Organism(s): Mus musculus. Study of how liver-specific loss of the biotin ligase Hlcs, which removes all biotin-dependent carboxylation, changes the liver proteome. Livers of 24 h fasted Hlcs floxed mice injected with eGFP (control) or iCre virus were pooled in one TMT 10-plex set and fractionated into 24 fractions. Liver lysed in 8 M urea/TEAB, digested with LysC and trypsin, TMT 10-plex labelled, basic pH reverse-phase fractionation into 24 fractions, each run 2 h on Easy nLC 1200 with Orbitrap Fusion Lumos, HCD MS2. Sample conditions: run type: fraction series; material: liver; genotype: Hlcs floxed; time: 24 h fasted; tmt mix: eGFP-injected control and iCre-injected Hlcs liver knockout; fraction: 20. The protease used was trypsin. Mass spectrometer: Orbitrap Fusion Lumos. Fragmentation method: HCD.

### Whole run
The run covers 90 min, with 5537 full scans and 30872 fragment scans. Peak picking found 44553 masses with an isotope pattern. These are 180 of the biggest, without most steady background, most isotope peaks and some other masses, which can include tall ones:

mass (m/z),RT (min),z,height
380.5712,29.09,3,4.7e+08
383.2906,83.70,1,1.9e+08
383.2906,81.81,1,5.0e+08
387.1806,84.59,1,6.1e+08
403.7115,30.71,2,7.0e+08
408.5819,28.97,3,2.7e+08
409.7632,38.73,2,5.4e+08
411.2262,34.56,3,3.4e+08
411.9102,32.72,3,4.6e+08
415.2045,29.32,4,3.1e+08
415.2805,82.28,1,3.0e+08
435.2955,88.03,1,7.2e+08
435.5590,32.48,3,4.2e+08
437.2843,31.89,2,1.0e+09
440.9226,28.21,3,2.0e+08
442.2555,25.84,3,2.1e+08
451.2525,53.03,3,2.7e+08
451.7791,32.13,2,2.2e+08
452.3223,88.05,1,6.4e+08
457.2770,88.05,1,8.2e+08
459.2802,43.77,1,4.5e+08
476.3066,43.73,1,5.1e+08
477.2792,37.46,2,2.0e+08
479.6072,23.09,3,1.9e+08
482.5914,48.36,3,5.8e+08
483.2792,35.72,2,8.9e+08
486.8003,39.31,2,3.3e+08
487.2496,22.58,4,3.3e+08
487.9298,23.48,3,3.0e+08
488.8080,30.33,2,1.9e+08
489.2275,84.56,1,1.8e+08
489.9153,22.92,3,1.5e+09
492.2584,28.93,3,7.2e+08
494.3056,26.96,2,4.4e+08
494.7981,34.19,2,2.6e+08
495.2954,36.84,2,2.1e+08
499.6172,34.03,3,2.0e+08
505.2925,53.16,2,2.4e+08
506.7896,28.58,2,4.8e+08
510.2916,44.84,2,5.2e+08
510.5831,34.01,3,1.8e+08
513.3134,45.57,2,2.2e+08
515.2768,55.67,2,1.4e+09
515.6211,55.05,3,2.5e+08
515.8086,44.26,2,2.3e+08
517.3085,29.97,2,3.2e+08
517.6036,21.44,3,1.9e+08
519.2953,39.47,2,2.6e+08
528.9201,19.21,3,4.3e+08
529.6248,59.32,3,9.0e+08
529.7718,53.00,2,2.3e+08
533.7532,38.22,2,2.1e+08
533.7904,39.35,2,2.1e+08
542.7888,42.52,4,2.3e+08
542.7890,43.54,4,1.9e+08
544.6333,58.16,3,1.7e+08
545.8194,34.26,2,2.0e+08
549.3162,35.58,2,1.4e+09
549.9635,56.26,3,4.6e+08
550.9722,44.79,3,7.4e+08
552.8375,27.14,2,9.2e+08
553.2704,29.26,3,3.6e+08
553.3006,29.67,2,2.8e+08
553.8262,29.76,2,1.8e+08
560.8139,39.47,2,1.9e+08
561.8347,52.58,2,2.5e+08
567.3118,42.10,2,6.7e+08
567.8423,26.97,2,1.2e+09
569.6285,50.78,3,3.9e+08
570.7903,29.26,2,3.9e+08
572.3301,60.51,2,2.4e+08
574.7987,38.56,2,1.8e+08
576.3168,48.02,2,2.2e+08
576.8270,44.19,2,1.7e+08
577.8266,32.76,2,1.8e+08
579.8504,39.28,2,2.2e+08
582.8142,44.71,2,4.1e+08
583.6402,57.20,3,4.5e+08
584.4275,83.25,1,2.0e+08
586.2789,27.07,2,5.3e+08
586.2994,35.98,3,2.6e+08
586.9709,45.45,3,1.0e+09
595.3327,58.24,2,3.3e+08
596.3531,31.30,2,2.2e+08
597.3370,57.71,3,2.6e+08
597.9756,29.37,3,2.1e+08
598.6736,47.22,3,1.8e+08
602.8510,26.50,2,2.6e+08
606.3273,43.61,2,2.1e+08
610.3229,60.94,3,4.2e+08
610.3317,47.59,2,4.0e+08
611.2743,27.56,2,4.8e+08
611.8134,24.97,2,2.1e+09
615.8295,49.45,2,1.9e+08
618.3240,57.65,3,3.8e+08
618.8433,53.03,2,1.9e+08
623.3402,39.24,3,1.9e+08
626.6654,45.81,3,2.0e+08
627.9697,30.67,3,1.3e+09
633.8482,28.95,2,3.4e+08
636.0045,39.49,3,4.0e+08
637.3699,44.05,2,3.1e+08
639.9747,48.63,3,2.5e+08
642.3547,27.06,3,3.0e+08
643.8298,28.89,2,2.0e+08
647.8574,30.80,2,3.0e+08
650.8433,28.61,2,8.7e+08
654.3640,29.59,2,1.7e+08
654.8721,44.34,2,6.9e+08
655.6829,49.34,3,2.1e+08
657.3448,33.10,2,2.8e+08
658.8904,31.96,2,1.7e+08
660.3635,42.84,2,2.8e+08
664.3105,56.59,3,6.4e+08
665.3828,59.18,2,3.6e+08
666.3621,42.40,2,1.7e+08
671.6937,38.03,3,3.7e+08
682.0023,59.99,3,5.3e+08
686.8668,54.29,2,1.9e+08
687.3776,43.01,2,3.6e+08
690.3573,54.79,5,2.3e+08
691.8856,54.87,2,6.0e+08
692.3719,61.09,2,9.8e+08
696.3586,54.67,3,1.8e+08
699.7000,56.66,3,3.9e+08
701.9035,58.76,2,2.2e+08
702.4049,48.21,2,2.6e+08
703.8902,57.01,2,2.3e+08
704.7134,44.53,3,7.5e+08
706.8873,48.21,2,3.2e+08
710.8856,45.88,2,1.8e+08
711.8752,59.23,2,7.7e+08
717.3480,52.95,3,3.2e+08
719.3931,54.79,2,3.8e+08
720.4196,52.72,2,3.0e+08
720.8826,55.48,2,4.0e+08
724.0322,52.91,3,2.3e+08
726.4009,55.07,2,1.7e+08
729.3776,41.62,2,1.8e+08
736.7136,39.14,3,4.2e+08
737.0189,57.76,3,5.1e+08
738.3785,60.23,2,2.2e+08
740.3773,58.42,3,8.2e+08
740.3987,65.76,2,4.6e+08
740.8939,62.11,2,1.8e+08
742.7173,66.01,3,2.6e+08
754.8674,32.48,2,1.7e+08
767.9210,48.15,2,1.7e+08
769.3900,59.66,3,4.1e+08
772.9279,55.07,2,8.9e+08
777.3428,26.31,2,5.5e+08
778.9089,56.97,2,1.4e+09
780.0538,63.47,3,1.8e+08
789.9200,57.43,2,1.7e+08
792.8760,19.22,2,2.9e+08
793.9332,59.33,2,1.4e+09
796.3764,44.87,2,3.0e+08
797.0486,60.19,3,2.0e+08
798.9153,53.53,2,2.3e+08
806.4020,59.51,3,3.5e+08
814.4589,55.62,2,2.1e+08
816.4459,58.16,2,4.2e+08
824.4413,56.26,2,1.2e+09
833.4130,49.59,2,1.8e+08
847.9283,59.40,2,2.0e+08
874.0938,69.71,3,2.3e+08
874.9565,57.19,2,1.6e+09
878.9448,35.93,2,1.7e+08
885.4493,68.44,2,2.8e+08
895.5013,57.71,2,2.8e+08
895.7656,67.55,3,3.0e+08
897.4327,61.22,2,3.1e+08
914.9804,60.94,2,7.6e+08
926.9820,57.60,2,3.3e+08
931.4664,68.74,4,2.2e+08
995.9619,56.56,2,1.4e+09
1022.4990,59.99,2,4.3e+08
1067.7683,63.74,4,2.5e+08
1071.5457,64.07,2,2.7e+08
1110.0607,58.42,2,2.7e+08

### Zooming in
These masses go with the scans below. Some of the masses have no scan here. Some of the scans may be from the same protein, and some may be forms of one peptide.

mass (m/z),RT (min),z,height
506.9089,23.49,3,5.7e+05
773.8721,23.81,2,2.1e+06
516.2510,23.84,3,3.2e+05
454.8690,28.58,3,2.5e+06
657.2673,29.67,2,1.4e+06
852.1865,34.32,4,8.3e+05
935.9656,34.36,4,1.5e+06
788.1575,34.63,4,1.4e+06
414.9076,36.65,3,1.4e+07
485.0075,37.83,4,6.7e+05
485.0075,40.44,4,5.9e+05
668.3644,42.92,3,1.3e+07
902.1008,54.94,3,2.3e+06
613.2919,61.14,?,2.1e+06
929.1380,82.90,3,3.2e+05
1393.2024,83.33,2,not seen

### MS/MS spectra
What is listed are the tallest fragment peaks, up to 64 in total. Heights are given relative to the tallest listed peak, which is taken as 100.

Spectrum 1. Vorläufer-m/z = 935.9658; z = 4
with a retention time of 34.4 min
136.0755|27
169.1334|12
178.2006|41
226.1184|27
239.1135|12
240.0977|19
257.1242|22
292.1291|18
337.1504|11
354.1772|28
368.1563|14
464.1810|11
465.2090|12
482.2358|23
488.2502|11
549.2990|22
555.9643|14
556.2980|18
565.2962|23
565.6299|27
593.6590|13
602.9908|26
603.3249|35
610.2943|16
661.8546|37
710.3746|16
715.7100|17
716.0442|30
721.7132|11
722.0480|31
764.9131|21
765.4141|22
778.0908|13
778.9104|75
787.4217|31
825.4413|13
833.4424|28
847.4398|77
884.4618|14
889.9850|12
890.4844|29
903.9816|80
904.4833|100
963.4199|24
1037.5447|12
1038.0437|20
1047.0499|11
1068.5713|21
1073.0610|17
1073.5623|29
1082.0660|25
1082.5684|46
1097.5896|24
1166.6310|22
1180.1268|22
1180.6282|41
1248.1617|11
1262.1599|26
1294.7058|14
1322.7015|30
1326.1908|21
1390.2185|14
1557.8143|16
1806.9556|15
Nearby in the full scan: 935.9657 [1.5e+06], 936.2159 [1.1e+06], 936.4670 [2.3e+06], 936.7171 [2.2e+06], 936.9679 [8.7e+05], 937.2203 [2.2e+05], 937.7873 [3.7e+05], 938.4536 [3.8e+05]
Top hit: [+229.1629]-RPTEQQQPQPHHIPTSAPVYQQPQQQQM[+15.9949]TS
Est. probability: 90%
Not ruled out: none
Ion assignments: [(136.0755, "immonium Y"), (354.1772, "int QQP"), (464.1810, "y4-H2O"), (482.2358, "int QQQP"), (488.2502, "int PVYQ"), (549.2990, "b7++"), (565.2962, "b12+++"), (565.6299, "b12+++ iso1"), (602.9908, "b13+++"), (603.3249, "b13+++ iso1"), (610.2943, "int PQQQQ"), (661.8546, "b9++"), (710.3746, "b10++"), (721.7132, "b17+++"), (778.9104, "b11++"), (847.4398, "b12++"), (903.9816, "b13++"), (904.4833, "b13++ iso1"), (963.4199, "y8"), (1037.5447, "b16-H2O++"), (1038.0437, "b16-NH3++"), (1073.0610, "b17-H2O++"), (1073.5623, "b17-NH3++"), (1082.0660, "b17++"), (1082.5684, "b17++ iso1"), (1097.5896, "b7"), (1180.1268, "b19++"), (1180.6282, "b19++ iso1"), (1294.7058, "a9"), (1322.7015, "b9"), (1806.9556, "b13")]

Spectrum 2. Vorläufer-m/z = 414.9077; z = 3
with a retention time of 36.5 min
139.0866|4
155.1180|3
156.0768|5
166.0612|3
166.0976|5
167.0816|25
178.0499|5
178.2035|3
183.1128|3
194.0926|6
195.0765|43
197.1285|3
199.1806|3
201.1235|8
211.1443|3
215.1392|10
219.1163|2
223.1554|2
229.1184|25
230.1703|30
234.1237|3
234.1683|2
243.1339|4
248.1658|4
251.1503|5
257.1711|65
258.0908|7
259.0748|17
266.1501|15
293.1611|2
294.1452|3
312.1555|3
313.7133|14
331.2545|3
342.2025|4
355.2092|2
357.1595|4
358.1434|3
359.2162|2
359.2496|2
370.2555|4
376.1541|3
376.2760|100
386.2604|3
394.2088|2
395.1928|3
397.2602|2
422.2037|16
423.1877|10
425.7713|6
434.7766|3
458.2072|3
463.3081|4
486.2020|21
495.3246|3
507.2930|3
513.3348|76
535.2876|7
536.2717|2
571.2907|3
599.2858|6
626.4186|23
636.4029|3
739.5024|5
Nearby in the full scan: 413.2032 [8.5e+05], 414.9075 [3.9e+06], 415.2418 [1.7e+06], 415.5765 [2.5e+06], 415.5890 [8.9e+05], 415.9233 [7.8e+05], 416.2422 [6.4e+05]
Top hit: QM[+15.9949]VEILHK[+229.1629]
Est. probability: 99%
Not ruled out: none
Ion assignments: [(201.1235, "int VE-CO"), (215.1392, "int EI-CO"), (223.1554, "int LH-CO"), (229.1184, "int VE"), (230.1703, "whole tag"), (243.1339, "int EI"), (251.1503, "int LH"), (257.1711, "y2++"), (258.0908, "b2-H2O"), (259.0748, "b2-NH3"), (313.7133, "y3++"), (342.2025, "int VEI"), (357.1595, "b3-H2O"), (358.1434, "b3-NH3"), (359.2496, "y1-NH3"), (370.2555, "y4++"), (376.1541, "int M[+15.9949]VE"), (376.2760, "y1"), (425.7713, "y5-H2O++"), (434.7766, "y5++"), (486.2020, "b4-H2O"), (495.3246, "y2-H2O"), (513.3348, "y2"), (599.2858, "b5-H2O"), (626.4186, "y3"), (739.5024, "y4")]

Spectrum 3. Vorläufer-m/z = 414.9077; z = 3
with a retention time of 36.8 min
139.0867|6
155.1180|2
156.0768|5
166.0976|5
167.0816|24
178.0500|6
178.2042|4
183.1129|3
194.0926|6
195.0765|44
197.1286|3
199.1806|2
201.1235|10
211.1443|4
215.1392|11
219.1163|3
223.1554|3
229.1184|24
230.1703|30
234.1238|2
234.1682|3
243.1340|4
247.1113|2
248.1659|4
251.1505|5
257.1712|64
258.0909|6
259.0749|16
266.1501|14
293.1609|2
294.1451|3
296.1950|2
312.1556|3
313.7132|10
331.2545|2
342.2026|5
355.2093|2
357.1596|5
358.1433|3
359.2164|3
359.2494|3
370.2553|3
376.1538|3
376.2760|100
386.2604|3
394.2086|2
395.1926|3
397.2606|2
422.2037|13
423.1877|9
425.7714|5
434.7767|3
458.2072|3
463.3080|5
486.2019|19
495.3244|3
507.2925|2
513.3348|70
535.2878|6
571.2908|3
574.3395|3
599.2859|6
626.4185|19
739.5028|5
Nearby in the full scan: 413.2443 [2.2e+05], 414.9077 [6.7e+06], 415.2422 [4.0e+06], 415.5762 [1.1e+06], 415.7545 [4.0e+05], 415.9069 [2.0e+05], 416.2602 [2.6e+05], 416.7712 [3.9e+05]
Same precursor as scan 2 and at about the same time. Recurring here: scan 2's y1, y2, y2++, y3, y3++, y4, y4++ and y5++.
Top hit: QM[+15.9949]VEILHK[+229.1629]
Est. probability: 99%
Not ruled out: none
Ion assignments: [(201.1235, "int VE-CO"), (215.1392, "int EI-CO"), (219.1163, "int M[+15.9949]V-CO"), (223.1554, "int LH-CO"), (229.1184, "int VE"), (230.1703, "whole tag"), (243.1340, "int EI"), (247.1113, "int M[+15.9949]V"), (251.1505, "int LH"), (257.1712, "y2++"), (258.0909, "b2-H2O"), (259.0749, "b2-NH3"), (313.7132, "y3++"), (342.2026, "int VEI"), (357.1596, "b3-H2O"), (358.1433, "b3-NH3"), (359.2494, "y1-NH3"), (370.2553, "y4++"), (376.1538, "int M[+15.9949]VE"), (376.2760, "y1"), (425.7714, "y5-H2O++"), (434.7767, "y5++"), (486.2019, "b4-H2O"), (495.3244, "y2-H2O"), (513.3348, "y2"), (599.2859, "b5-H2O"), (626.4185, "y3"), (739.5028, "y4")]

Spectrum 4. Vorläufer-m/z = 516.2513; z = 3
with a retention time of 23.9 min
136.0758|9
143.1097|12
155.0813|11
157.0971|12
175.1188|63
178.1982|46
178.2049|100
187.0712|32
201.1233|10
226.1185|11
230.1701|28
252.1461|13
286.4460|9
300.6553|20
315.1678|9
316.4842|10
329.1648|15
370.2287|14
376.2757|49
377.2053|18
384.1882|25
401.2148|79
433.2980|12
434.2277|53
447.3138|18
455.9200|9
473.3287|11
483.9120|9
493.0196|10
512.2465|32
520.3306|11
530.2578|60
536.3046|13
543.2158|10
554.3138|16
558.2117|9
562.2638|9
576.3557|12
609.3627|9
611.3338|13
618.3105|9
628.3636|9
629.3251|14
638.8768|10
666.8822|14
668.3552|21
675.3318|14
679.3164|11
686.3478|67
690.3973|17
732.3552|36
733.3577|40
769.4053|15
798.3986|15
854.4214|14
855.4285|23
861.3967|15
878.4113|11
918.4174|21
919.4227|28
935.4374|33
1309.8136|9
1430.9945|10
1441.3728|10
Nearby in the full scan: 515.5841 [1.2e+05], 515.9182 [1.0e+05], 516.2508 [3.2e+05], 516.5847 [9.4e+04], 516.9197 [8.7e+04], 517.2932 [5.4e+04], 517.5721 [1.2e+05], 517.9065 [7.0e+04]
Top hit: [+229.1629]-M[+15.9949]GPSGGEGVEPER
Est. probability: 99%
Not ruled out: none
Ion assignments: [(175.1188, "y1"), (230.1701, "whole tag"), (315.1678, "y5++"), (370.2287, "b2-CH4SO"), (377.2053, "b1"), (384.1882, "y3-NH3"), (401.2148, "y3"), (434.2277, "b2"), (512.2465, "y4-H2O"), (530.2578, "y4"), (554.3138, "b4-CH4SO"), (611.3338, "b5-CH4SO"), (618.3105, "b4"), (629.3251, "y5"), (668.3552, "b6-CH4SO"), (675.3318, "b5"), (686.3478, "y6"), (732.3552, "b6"), (854.4214, "b8-CH4SO"), (861.3967, "b7"), (918.4174, "b8")]

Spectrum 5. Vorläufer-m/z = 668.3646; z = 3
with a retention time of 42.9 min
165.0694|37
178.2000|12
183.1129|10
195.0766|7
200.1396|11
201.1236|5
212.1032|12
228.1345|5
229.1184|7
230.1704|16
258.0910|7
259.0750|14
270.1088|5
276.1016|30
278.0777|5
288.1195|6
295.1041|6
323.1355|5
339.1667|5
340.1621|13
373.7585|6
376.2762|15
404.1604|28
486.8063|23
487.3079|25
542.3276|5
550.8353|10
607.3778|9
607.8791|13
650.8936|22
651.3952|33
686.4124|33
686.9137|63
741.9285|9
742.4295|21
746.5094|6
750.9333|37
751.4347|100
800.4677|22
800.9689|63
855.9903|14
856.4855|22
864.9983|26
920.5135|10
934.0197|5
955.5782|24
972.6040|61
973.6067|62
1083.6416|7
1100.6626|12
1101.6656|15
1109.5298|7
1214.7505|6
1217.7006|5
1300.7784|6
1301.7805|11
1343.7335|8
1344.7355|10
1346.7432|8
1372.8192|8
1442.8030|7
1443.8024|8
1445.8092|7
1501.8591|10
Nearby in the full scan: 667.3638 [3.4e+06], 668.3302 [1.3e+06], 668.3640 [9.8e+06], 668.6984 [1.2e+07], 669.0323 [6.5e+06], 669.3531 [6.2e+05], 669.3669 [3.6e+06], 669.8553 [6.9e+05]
Top hit: M[+15.9949]QQVEASLQPETLRK[+229.1629]
Est. probability: 99%
Not ruled out: none
Ion assignments: [(212.1032, "b2-CH4SO"), (230.1704, "whole tag"), (258.0910, "b2-H2O"), (259.0750, "b2-NH3"), (270.1088, "int EAS-H2O"), (276.1016, "b2"), (288.1195, "int EAS"), (340.1621, "b3-CH4SO"), (373.7585, "y4++"), (376.2762, "y1"), (404.1604, "b3"), (486.8063, "y6++"), (487.3079, "y6++ iso1"), (542.3276, "y7-NH3++"), (550.8353, "y7++"), (607.3778, "y8++"), (650.8936, "y9++"), (651.3952, "y9++ iso1"), (686.4124, "y10++"), (741.9285, "y11-H2O++"), (746.5094, "y4"), (750.9333, "y11++"), (800.4677, "y12++"), (855.9903, "y13-NH3++"), (856.4855, "y13-NH3++ iso1"), (955.5782, "y6-NH3"), (972.6040, "y6"), (973.6067, "y6 iso1"), (1083.6416, "y7-NH3"), (1100.6626, "y7"), (1101.6656, "y7 iso1"), (1300.7784, "y9")]

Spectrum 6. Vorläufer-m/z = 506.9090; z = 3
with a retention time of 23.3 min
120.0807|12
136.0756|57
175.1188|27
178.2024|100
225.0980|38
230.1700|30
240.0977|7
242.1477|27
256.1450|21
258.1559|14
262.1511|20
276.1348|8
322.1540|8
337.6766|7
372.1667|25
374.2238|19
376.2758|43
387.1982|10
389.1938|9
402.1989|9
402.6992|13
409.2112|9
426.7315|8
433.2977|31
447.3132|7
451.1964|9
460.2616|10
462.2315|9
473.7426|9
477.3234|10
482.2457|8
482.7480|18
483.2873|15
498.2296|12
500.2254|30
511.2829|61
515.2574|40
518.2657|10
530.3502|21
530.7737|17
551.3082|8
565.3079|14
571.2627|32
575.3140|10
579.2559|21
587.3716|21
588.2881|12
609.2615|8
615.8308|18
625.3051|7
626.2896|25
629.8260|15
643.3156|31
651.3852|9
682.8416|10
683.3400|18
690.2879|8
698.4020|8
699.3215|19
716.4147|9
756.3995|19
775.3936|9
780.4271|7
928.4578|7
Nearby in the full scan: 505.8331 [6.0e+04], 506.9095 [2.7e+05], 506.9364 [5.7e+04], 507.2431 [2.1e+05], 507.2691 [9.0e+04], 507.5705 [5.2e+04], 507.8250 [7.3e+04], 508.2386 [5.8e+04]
Top hit: SHFQAQLQQEM[+15.9949]R
Est. probability: 99%
Not ruled out: none
Ion assignments: [(120.0807, "immonium F"), (175.1188, "y1"), (225.0980, "b2"), (258.1559, "y2-CH4SO"), (322.1540, "y2"), (372.1667, "b3"), (387.1982, "y3-CH4SO"), (451.1964, "y3"), (500.2254, "b4"), (515.2574, "y4-CH4SO"), (571.2627, "b5"), (579.2559, "y4"), (643.3156, "y5-CH4SO"), (690.2879, "y5-NH3"), (699.3215, "b6"), (756.3995, "y6-CH4SO")]

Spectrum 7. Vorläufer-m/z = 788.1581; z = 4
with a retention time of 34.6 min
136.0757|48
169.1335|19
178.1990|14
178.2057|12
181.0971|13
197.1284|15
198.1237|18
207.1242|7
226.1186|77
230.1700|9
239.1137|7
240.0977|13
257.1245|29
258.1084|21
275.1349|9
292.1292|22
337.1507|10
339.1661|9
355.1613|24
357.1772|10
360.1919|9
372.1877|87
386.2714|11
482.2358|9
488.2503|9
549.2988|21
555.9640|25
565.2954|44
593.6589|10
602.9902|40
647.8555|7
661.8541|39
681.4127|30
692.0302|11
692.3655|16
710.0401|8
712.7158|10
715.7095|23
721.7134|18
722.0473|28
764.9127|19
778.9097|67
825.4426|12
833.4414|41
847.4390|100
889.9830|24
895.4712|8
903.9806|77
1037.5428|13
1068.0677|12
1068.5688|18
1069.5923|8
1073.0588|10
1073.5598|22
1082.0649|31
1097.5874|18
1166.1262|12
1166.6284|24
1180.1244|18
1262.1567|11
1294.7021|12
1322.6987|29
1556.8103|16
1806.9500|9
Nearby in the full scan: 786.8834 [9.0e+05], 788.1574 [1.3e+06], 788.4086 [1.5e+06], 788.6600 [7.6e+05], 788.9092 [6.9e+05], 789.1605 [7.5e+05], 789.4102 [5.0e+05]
Relative to scan 1, this peptide measures about 591.23 Da lighter. Shared peaks include scan 1's b12++, b12+++, b13, b13++, b13+++, b17++, b17+++ and b19++. Moved by the same mass: that scan's y8 to 372.1877 (y3 here).
Top hit: [+229.1629]-RPTEQQQPQPHHIPTSAPVYQQPQQ
Est. probability: 90%
Not ruled out: none
Ion assignments: [(136.0757, "immonium Y"), (169.1335, "int PV-CO"), (197.1284, "int PV"), (198.1237, "int QP-CO"), (226.1186, "int QP"), (230.1700, "whole tag"), (257.1245, "y2-H2O"), (258.1084, "y2-NH3"), (275.1349, "y2"), (292.1292, "int YQ"), (355.1613, "y3-NH3"), (357.1772, "int PTSA"), (360.1919, "int PVY"), (372.1877, "y3"), (386.2714, "b1"), (482.2358, "y4-H2O"), (488.2503, "int PVYQ"), (549.2988, "b7++"), (565.2954, "b12+++"), (602.9902, "b13+++"), (661.8541, "b9++"), (721.7134, "b17+++"), (722.0473, "b17+++ iso1"), (778.9097, "b11++"), (847.4390, "b12++"), (895.4712, "b13-NH3++"), (903.9806, "b13++"), (1037.5428, "b16-H2O++"), (1069.5923, "a7"), (1073.0588, "b17-H2O++"), (1073.5598, "b17-NH3++"), (1082.0649, "b17++"), (1097.5874, "b7"), (1180.1244, "b19++"), (1294.7021, "a9"), (1322.6987, "b9"), (1556.8103, "b11"), (1806.9500, "b13")]

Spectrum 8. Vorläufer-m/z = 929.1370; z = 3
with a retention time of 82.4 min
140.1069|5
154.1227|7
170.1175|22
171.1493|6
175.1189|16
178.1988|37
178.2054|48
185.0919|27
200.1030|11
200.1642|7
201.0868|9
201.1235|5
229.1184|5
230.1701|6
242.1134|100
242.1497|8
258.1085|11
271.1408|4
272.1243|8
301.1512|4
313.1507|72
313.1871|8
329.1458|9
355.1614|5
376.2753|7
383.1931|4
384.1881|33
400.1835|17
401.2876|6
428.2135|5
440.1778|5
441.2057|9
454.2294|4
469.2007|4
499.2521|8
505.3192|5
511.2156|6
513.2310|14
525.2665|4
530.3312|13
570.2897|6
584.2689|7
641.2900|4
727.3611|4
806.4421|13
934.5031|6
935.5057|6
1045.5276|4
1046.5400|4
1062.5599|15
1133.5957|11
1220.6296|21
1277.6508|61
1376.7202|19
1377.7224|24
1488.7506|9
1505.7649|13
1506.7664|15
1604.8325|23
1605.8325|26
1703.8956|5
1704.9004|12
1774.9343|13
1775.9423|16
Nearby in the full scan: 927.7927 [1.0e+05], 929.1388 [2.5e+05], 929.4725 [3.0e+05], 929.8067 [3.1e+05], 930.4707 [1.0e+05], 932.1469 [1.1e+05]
Top hit: [+42.0106]-AAGAAEAGEAAVAVVEVGSAQQFEELLR
Est. probability: 99%
Not ruled out: none
Ion assignments: [(175.1189, "y1"), (185.0919, "b2"), (200.1030, "int AQ"), (201.0868, "int AE"), (201.1235, "int VE-CO"), (229.1184, "int VE"), (242.1134, "b3"), (242.1497, "int AAV"), (258.1085, "int EAG"), (271.1408, "int AGAA"), (272.1243, "int AAE"), (313.1507, "b4"), (313.1871, "int AAVA"), (329.1458, "int GAAE"), (384.1881, "b5"), (401.2876, "y3"), (513.2310, "b6"), (530.3312, "y4"), (584.2689, "b7"), (641.2900, "b8"), (806.4421, "y6"), (934.5031, "y7"), (935.5057, "y7 iso1"), (1045.5276, "y8-NH3"), (1046.5400, "y8-NH3 iso1"), (1062.5599, "y8"), (1133.5957, "y9"), (1220.6296, "y10"), (1277.6508, "y11"), (1376.7202, "y12"), (1377.7224, "y12 iso1"), (1505.7649, "y13"), (1506.7664, "y13 iso1"), (1604.8325, "y14"), (1605.8325, "y14 iso1"), (1703.8956, "y15"), (1774.9343, "y16"), (1775.9423, "y16 iso1")]

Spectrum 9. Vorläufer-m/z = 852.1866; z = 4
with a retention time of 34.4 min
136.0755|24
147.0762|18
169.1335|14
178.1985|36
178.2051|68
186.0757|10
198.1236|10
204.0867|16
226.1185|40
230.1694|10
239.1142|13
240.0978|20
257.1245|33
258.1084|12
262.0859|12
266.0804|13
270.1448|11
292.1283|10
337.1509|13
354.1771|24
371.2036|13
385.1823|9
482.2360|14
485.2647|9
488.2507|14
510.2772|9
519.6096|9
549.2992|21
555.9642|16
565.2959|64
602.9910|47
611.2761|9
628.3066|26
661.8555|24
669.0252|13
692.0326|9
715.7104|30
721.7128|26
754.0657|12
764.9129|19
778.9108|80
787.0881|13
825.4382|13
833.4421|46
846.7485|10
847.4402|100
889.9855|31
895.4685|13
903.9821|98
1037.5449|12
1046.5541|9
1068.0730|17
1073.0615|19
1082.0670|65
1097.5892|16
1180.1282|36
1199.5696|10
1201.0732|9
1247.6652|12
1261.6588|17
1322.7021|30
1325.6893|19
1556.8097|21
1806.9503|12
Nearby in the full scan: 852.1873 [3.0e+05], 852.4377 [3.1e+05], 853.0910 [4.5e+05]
Compared with scan 7, this peptide measures about 256.11 Da heavier. Recurring here: scan 7's b12++, b12+++, b13, b13++, b13+++, b17++, b17+++ and b19++. Shifted by that mass: scan 7's y3 to 628.3066 (y5 here).
Top hit: [+229.1629]-RPTEQQQPQPHHIPTSAPVYQQPQQQQ
Est. probability: 99%
Not ruled out: none
Ion assignments: [(136.0755, "immonium Y"), (147.0762, "y1"), (198.1236, "int QP-CO"), (226.1185, "int QP"), (230.1694, "whole tag"), (257.1245, "y2-H2O"), (258.1084, "y2-NH3"), (292.1283, "int YQ"), (354.1771, "int QQP"), (385.1823, "y3-H2O"), (482.2360, "int QQQP"), (485.2647, "b6++"), (488.2507, "int PVYQ"), (519.6096, "b11+++"), (549.2992, "b7++"), (565.2959, "b12+++"), (602.9910, "b13+++"), (611.2761, "y5-NH3"), (628.3066, "y5"), (661.8555, "b9++"), (669.0252, "b15+++"), (721.7128, "b17+++"), (754.0657, "b18+++"), (778.9108, "b11++"), (787.0881, "b19+++"), (847.4402, "b12++"), (895.4685, "b13-NH3++"), (903.9821, "b13++"), (1037.5449, "b16-H2O++"), (1046.5541, "b16++"), (1073.0615, "b17-H2O++"), (1082.0670, "b17++"), (1097.5892, "b7"), (1180.1282, "b19++"), (1261.6588, "b20++"), (1322.7021, "b9"), (1325.6893, "b21++"), (1556.8097, "b11"), (1806.9503, "b13")]

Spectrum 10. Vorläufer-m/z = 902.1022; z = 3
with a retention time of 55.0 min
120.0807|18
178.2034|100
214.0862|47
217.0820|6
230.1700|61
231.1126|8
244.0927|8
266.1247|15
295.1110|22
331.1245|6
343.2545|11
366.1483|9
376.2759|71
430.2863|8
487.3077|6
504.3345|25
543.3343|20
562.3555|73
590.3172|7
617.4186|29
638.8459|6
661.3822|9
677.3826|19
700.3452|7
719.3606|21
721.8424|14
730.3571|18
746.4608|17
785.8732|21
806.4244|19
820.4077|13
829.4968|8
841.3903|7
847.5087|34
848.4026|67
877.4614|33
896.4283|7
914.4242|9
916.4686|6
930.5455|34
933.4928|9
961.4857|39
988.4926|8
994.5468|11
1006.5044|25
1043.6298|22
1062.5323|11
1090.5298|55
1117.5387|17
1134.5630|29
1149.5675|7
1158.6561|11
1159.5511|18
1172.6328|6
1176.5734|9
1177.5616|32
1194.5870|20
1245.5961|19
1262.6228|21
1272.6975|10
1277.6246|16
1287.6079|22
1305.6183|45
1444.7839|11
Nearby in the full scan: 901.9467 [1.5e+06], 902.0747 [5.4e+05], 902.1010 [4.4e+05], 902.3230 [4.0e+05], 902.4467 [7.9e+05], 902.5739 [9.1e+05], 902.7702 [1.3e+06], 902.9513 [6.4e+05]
Top hit: [+229.1629]-LSC[+57.0215]EELESQHQQEAEDWK[+229.1629]
Est. probability: 99%
Not ruled out: none
Ion assignments: [(217.0820, "int ES"), (230.1700, "whole tag"), (266.1247, "int QH"), (343.2545, "b1"), (376.2759, "y1"), (430.2863, "b2"), (562.3555, "y2"), (590.3172, "b3"), (677.3826, "y3"), (700.3452, "y9++"), (719.3606, "b4"), (721.8424, "b10++"), (785.8732, "b11++"), (806.4244, "y4"), (820.4077, "a5"), (841.3903, "b12-NH3++"), (848.4026, "b5"), (877.4614, "y5"), (896.4283, "parent-NH3+++"), (914.4242, "b13++"), (933.4928, "a6"), (961.4857, "b6"), (988.4926, "y6-H2O"), (1006.5044, "y6"), (1062.5323, "a7"), (1090.5298, "b7"), (1117.5387, "y7-NH3"), (1134.5630, "y7"), (1149.5675, "a8"), (1159.5511, "b8-H2O"), (1177.5616, "b8"), (1245.5961, "y8-NH3"), (1262.6228, "y8"), (1277.6246, "a9"), (1287.6079, "b9-H2O"), (1305.6183, "b9")]

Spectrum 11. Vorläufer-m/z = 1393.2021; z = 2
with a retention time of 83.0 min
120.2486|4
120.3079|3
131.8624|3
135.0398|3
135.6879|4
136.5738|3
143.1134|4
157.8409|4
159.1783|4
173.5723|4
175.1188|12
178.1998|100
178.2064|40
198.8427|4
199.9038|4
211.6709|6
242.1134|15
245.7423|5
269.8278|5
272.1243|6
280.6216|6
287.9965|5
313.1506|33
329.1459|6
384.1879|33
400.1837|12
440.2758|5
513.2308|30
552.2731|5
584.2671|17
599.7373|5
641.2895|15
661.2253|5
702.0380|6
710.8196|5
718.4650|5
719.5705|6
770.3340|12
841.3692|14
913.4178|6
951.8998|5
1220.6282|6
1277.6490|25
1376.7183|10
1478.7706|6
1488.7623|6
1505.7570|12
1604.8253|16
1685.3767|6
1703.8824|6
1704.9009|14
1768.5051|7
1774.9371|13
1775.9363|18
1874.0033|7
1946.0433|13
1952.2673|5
The same neutral mass as scan 8, in a different charge state. The peaks in common include scan 8's y1, y10, y11, y12, y13, y14, y15 and y16.
Top hit: [+42.0106]-AAGAAEAGEAAVAVVEVGSAQQFEELLR
Est. probability: 99%
Not ruled out: none
Ion assignments: [(175.1188, "y1"), (242.1134, "b3"), (272.1243, "int AAE"), (313.1506, "b4"), (329.1459, "int GAAE"), (384.1879, "b5"), (513.2308, "b6"), (584.2671, "b7"), (641.2895, "b8"), (770.3340, "b9"), (841.3692, "b10"), (1220.6282, "y10"), (1277.6490, "y11"), (1376.7183, "y12"), (1505.7570, "y13"), (1604.8253, "y14"), (1703.8824, "y15"), (1774.9371, "y16"), (1775.9363, "y16 iso1"), (1874.0033, "y17")]

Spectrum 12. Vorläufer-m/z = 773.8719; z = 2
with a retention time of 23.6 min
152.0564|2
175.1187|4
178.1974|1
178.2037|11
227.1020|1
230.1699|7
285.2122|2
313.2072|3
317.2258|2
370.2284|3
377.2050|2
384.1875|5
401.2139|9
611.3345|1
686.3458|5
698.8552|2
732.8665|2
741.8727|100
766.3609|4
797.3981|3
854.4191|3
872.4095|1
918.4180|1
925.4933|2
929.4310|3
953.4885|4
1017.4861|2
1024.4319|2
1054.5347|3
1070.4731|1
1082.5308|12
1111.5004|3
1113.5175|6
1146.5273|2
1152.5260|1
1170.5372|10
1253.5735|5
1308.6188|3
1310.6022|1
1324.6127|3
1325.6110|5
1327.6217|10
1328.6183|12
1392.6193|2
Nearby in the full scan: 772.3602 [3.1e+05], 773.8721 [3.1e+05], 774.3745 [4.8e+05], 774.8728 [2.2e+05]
The same neutral mass as scan 4, in a different charge state and at about the same time. The peaks in common include scan 4's b1, b8, y1, y3 and y6.
Top hit: [+229.1629]-M[+15.9949]GPSGGEGVEPER
Est. probability: 99%
Not ruled out: none
Ion assignments: [(175.1187, "y1"), (230.1699, "whole tag"), (370.2284, "b2-CH4SO"), (377.2050, "b1"), (384.1875, "y3-NH3"), (401.2139, "y3"), (611.3345, "b5-CH4SO"), (686.3458, "y6"), (741.8727, "parent-CH4SO++"), (797.3981, "b7-CH4SO"), (854.4191, "b8-CH4SO"), (872.4095, "y8"), (918.4180, "b8"), (929.4310, "y9"), (953.4885, "b9-CH4SO"), (1017.4861, "b9"), (1082.5308, "b10-CH4SO"), (1113.5175, "y11"), (1146.5273, "b10"), (1152.5260, "y12-H2O"), (1170.5372, "y12"), (1308.6188, "b12-CH4SO")]

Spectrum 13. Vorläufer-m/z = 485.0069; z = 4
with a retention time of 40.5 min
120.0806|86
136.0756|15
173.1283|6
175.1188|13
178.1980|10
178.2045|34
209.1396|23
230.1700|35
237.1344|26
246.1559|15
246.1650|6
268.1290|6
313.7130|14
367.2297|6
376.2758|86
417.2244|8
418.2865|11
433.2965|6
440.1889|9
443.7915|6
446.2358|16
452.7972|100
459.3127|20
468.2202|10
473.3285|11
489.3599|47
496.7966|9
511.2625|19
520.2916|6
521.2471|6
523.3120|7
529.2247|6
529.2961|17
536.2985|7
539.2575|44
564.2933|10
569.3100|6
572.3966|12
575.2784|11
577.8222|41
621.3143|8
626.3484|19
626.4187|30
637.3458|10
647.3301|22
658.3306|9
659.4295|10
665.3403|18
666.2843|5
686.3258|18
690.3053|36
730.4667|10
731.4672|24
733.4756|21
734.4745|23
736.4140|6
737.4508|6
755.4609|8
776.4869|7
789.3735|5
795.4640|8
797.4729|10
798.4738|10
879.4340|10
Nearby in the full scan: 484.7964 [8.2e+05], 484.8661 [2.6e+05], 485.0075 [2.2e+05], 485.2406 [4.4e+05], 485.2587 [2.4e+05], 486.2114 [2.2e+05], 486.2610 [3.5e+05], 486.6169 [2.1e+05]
Top hit: HVSSGAFPPSTNEHLK[+229.1629]
Est. probability: 99%
Not ruled out: none
Ion assignments: [(120.0806, "immonium F"), (209.1396, "a2"), (230.1700, "whole tag"), (237.1344, "b2"), (313.7130, "y3++"), (376.2758, "y1"), (468.2202, "b5"), (489.3599, "y2"), (511.2625, "a6"), (520.2916, "y7-H2O++"), (521.2471, "b15+++"), (529.2247, "int PSTNE"), (529.2961, "y7++"), (539.2575, "b6"), (569.3100, "y8-NH3++"), (577.8222, "y8++"), (626.3484, "y9++"), (626.4187, "y3"), (658.3306, "a7"), (666.2843, "int PSTNEH"), (686.3258, "b7"), (737.4508, "y4-H2O"), (755.4609, "y4")]

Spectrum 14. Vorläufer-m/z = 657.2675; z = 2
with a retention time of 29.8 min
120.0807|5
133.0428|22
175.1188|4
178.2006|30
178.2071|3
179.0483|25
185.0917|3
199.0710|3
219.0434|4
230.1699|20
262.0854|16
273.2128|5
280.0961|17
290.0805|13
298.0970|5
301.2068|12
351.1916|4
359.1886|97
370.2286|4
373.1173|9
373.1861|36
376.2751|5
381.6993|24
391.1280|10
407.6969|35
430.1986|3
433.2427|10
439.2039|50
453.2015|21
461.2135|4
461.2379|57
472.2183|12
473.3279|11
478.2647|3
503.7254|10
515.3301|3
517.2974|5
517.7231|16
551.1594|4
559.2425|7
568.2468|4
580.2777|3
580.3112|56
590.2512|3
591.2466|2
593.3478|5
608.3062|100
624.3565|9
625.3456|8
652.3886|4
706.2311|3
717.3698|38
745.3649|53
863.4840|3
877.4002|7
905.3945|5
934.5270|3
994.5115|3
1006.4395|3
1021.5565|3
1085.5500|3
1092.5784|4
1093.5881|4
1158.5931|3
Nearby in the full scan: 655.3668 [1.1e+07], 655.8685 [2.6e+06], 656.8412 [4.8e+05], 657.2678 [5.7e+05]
Top hit: [+229.1629]-AC[+57.0215]FHC[+57.0215]ETC[+57.0215]
Est. probability: 99%
Not ruled out: none
Ion assignments: [(120.0807, "immonium F"), (133.0428, "immonium C(cam)"), (179.0483, "y1"), (230.1699, "whole tag"), (262.0854, "y2-H2O"), (273.2128, "a1"), (280.0961, "y2"), (290.0805, "int C[+57.0215]E"), (298.0970, "int HC[+57.0215]"), (301.2068, "b1"), (373.1861, "b4++"), (391.1280, "y3-H2O"), (433.2427, "a2"), (453.2015, "b5++"), (461.2379, "b2"), (517.7231, "b6++"), (551.1594, "y4-H2O"), (559.2425, "b7-H2O++"), (568.2468, "b7++"), (580.3112, "a3"), (608.3062, "b3"), (706.2311, "y5"), (717.3698, "a4"), (745.3649, "b4"), (877.4002, "a5"), (905.3945, "b5")]

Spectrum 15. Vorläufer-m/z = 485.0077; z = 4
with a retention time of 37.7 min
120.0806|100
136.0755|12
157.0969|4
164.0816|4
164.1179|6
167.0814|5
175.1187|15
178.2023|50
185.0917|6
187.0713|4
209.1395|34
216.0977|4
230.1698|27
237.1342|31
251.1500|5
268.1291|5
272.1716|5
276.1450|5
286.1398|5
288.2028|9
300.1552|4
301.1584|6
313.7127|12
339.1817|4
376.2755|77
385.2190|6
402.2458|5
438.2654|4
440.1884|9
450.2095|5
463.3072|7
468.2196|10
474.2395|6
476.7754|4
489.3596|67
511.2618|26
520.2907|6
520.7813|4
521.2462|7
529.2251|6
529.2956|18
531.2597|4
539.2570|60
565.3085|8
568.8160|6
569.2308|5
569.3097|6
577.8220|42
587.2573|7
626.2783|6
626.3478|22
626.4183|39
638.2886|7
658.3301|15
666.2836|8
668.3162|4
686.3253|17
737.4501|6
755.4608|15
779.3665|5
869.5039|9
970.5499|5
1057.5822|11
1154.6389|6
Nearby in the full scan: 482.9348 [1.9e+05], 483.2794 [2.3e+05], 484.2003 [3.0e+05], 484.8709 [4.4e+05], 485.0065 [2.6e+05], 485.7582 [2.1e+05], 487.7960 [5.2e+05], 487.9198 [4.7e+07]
Same precursor as scan 13, but 3 min earlier. Shared peaks include scan 13's y1, y2, y3, y3++, y4, y7++, y8++ and y9++.
Top hit: HVSSGAFPPSTNEHLK[+229.1629]
Est. probability: 99%
Not ruled out: none
Ion assignments: [(120.0806, "immonium F"), (157.0969, "int PS-CO"), (167.0814, "int PS-H2O"), (185.0917, "int PS"), (209.1395, "a2"), (216.0977, "int TN"), (230.1698, "whole tag"), (237.1342, "b2"), (251.1500, "int HL"), (268.1291, "int PST-H2O"), (286.1398, "int PST"), (313.7127, "y3++"), (376.2755, "y1"), (450.2095, "b5-H2O"), (468.2196, "b5"), (476.7754, "y6-H2O++"), (489.3596, "y2"), (511.2618, "a6"), (520.2907, "y7-H2O++"), (520.7813, "y7-NH3++"), (521.2462, "b15+++"), (529.2251, "int PSTNE"), (529.2956, "y7++"), (539.2570, "b6"), (568.8160, "y8-H2O++"), (569.3097, "y8-NH3++"), (577.8220, "y8++"), (626.2783, "int PPSTNE"), (626.3478, "y9++"), (626.4183, "y3"), (658.3301, "a7"), (666.2836, "int PSTNEH"), (668.3162, "b7-H2O"), (686.3253, "b7"), (737.4501, "y4-H2O"), (755.4608, "y4"), (869.5039, "y5"), (970.5499, "y6"), (1057.5822, "y7"), (1154.6389, "y8")]

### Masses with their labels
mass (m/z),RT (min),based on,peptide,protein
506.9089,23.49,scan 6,SHFQAQLQQEM[+15.9949]R,Gcc1
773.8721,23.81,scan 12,[+229.1629]-M[+15.9949]GPSGGEGVEPER,Lasp1
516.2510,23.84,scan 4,[+229.1629]-M[+15.9949]GPSGGEGVEPER,Lasp1
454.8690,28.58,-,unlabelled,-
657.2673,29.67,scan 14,[+229.1629]-AC[+57.0215]FHC[+57.0215]ETC[+57.0215],Lasp1
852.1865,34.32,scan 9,[+229.1629]-RPTEQQQPQPHHIPTSAPVYQQPQQQQ,Lasp1
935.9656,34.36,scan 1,[+229.1629]-RPTEQQQPQPHHIPTSAPVYQQPQQQQM[+15.9949]TS,Lasp1
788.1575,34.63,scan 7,[+229.1629]-RPTEQQQPQPHHIPTSAPVYQQPQQ,Lasp1
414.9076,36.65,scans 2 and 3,QM[+15.9949]VEILHK[+229.1629],Glrx3
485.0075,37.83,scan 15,HVSSGAFPPSTNEHLK[+229.1629],Glrx3
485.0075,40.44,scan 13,HVSSGAFPPSTNEHLK[+229.1629],Glrx3
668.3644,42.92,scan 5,M[+15.9949]QQVEASLQPETLRK[+229.1629],Serpina3k (or a close relative)
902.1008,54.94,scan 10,[+229.1629]-LSC[+57.0215]EELESQHQQEAEDWK[+229.1629],Gcc1
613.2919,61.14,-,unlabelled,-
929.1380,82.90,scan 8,[+42.0106]-AAGAAEAGEAAVAVVEVGSAQQFEELLR,Glrx3
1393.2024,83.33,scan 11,[+42.0106]-AAGAAEAGEAAVAVVEVGSAQQFEELLR,Glrx3

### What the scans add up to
- Scans 1, 4, 7, 9, 12 and 14: 5 peptides of LIM and SH3 domain protein 1 (Lasp1, Q61792). These scans cover residues 28-35, 131-143 and 154-183 of its 263 residues.
- Scans 2, 3, 8, 11, 13 and 15: 3 peptides of Glutaredoxin-3 (Glrx3, Q9CQM9). These scans cover residues 2-29, 117-132 and 166-173 of its 337 residues.
- Scans 6 and 10: 2 peptides of GRIP and coiled-coil domain-containing protein 1 (Gcc1, Q9D4H2). These scans cover residues 332-343 and 536-553 of its 778 residues.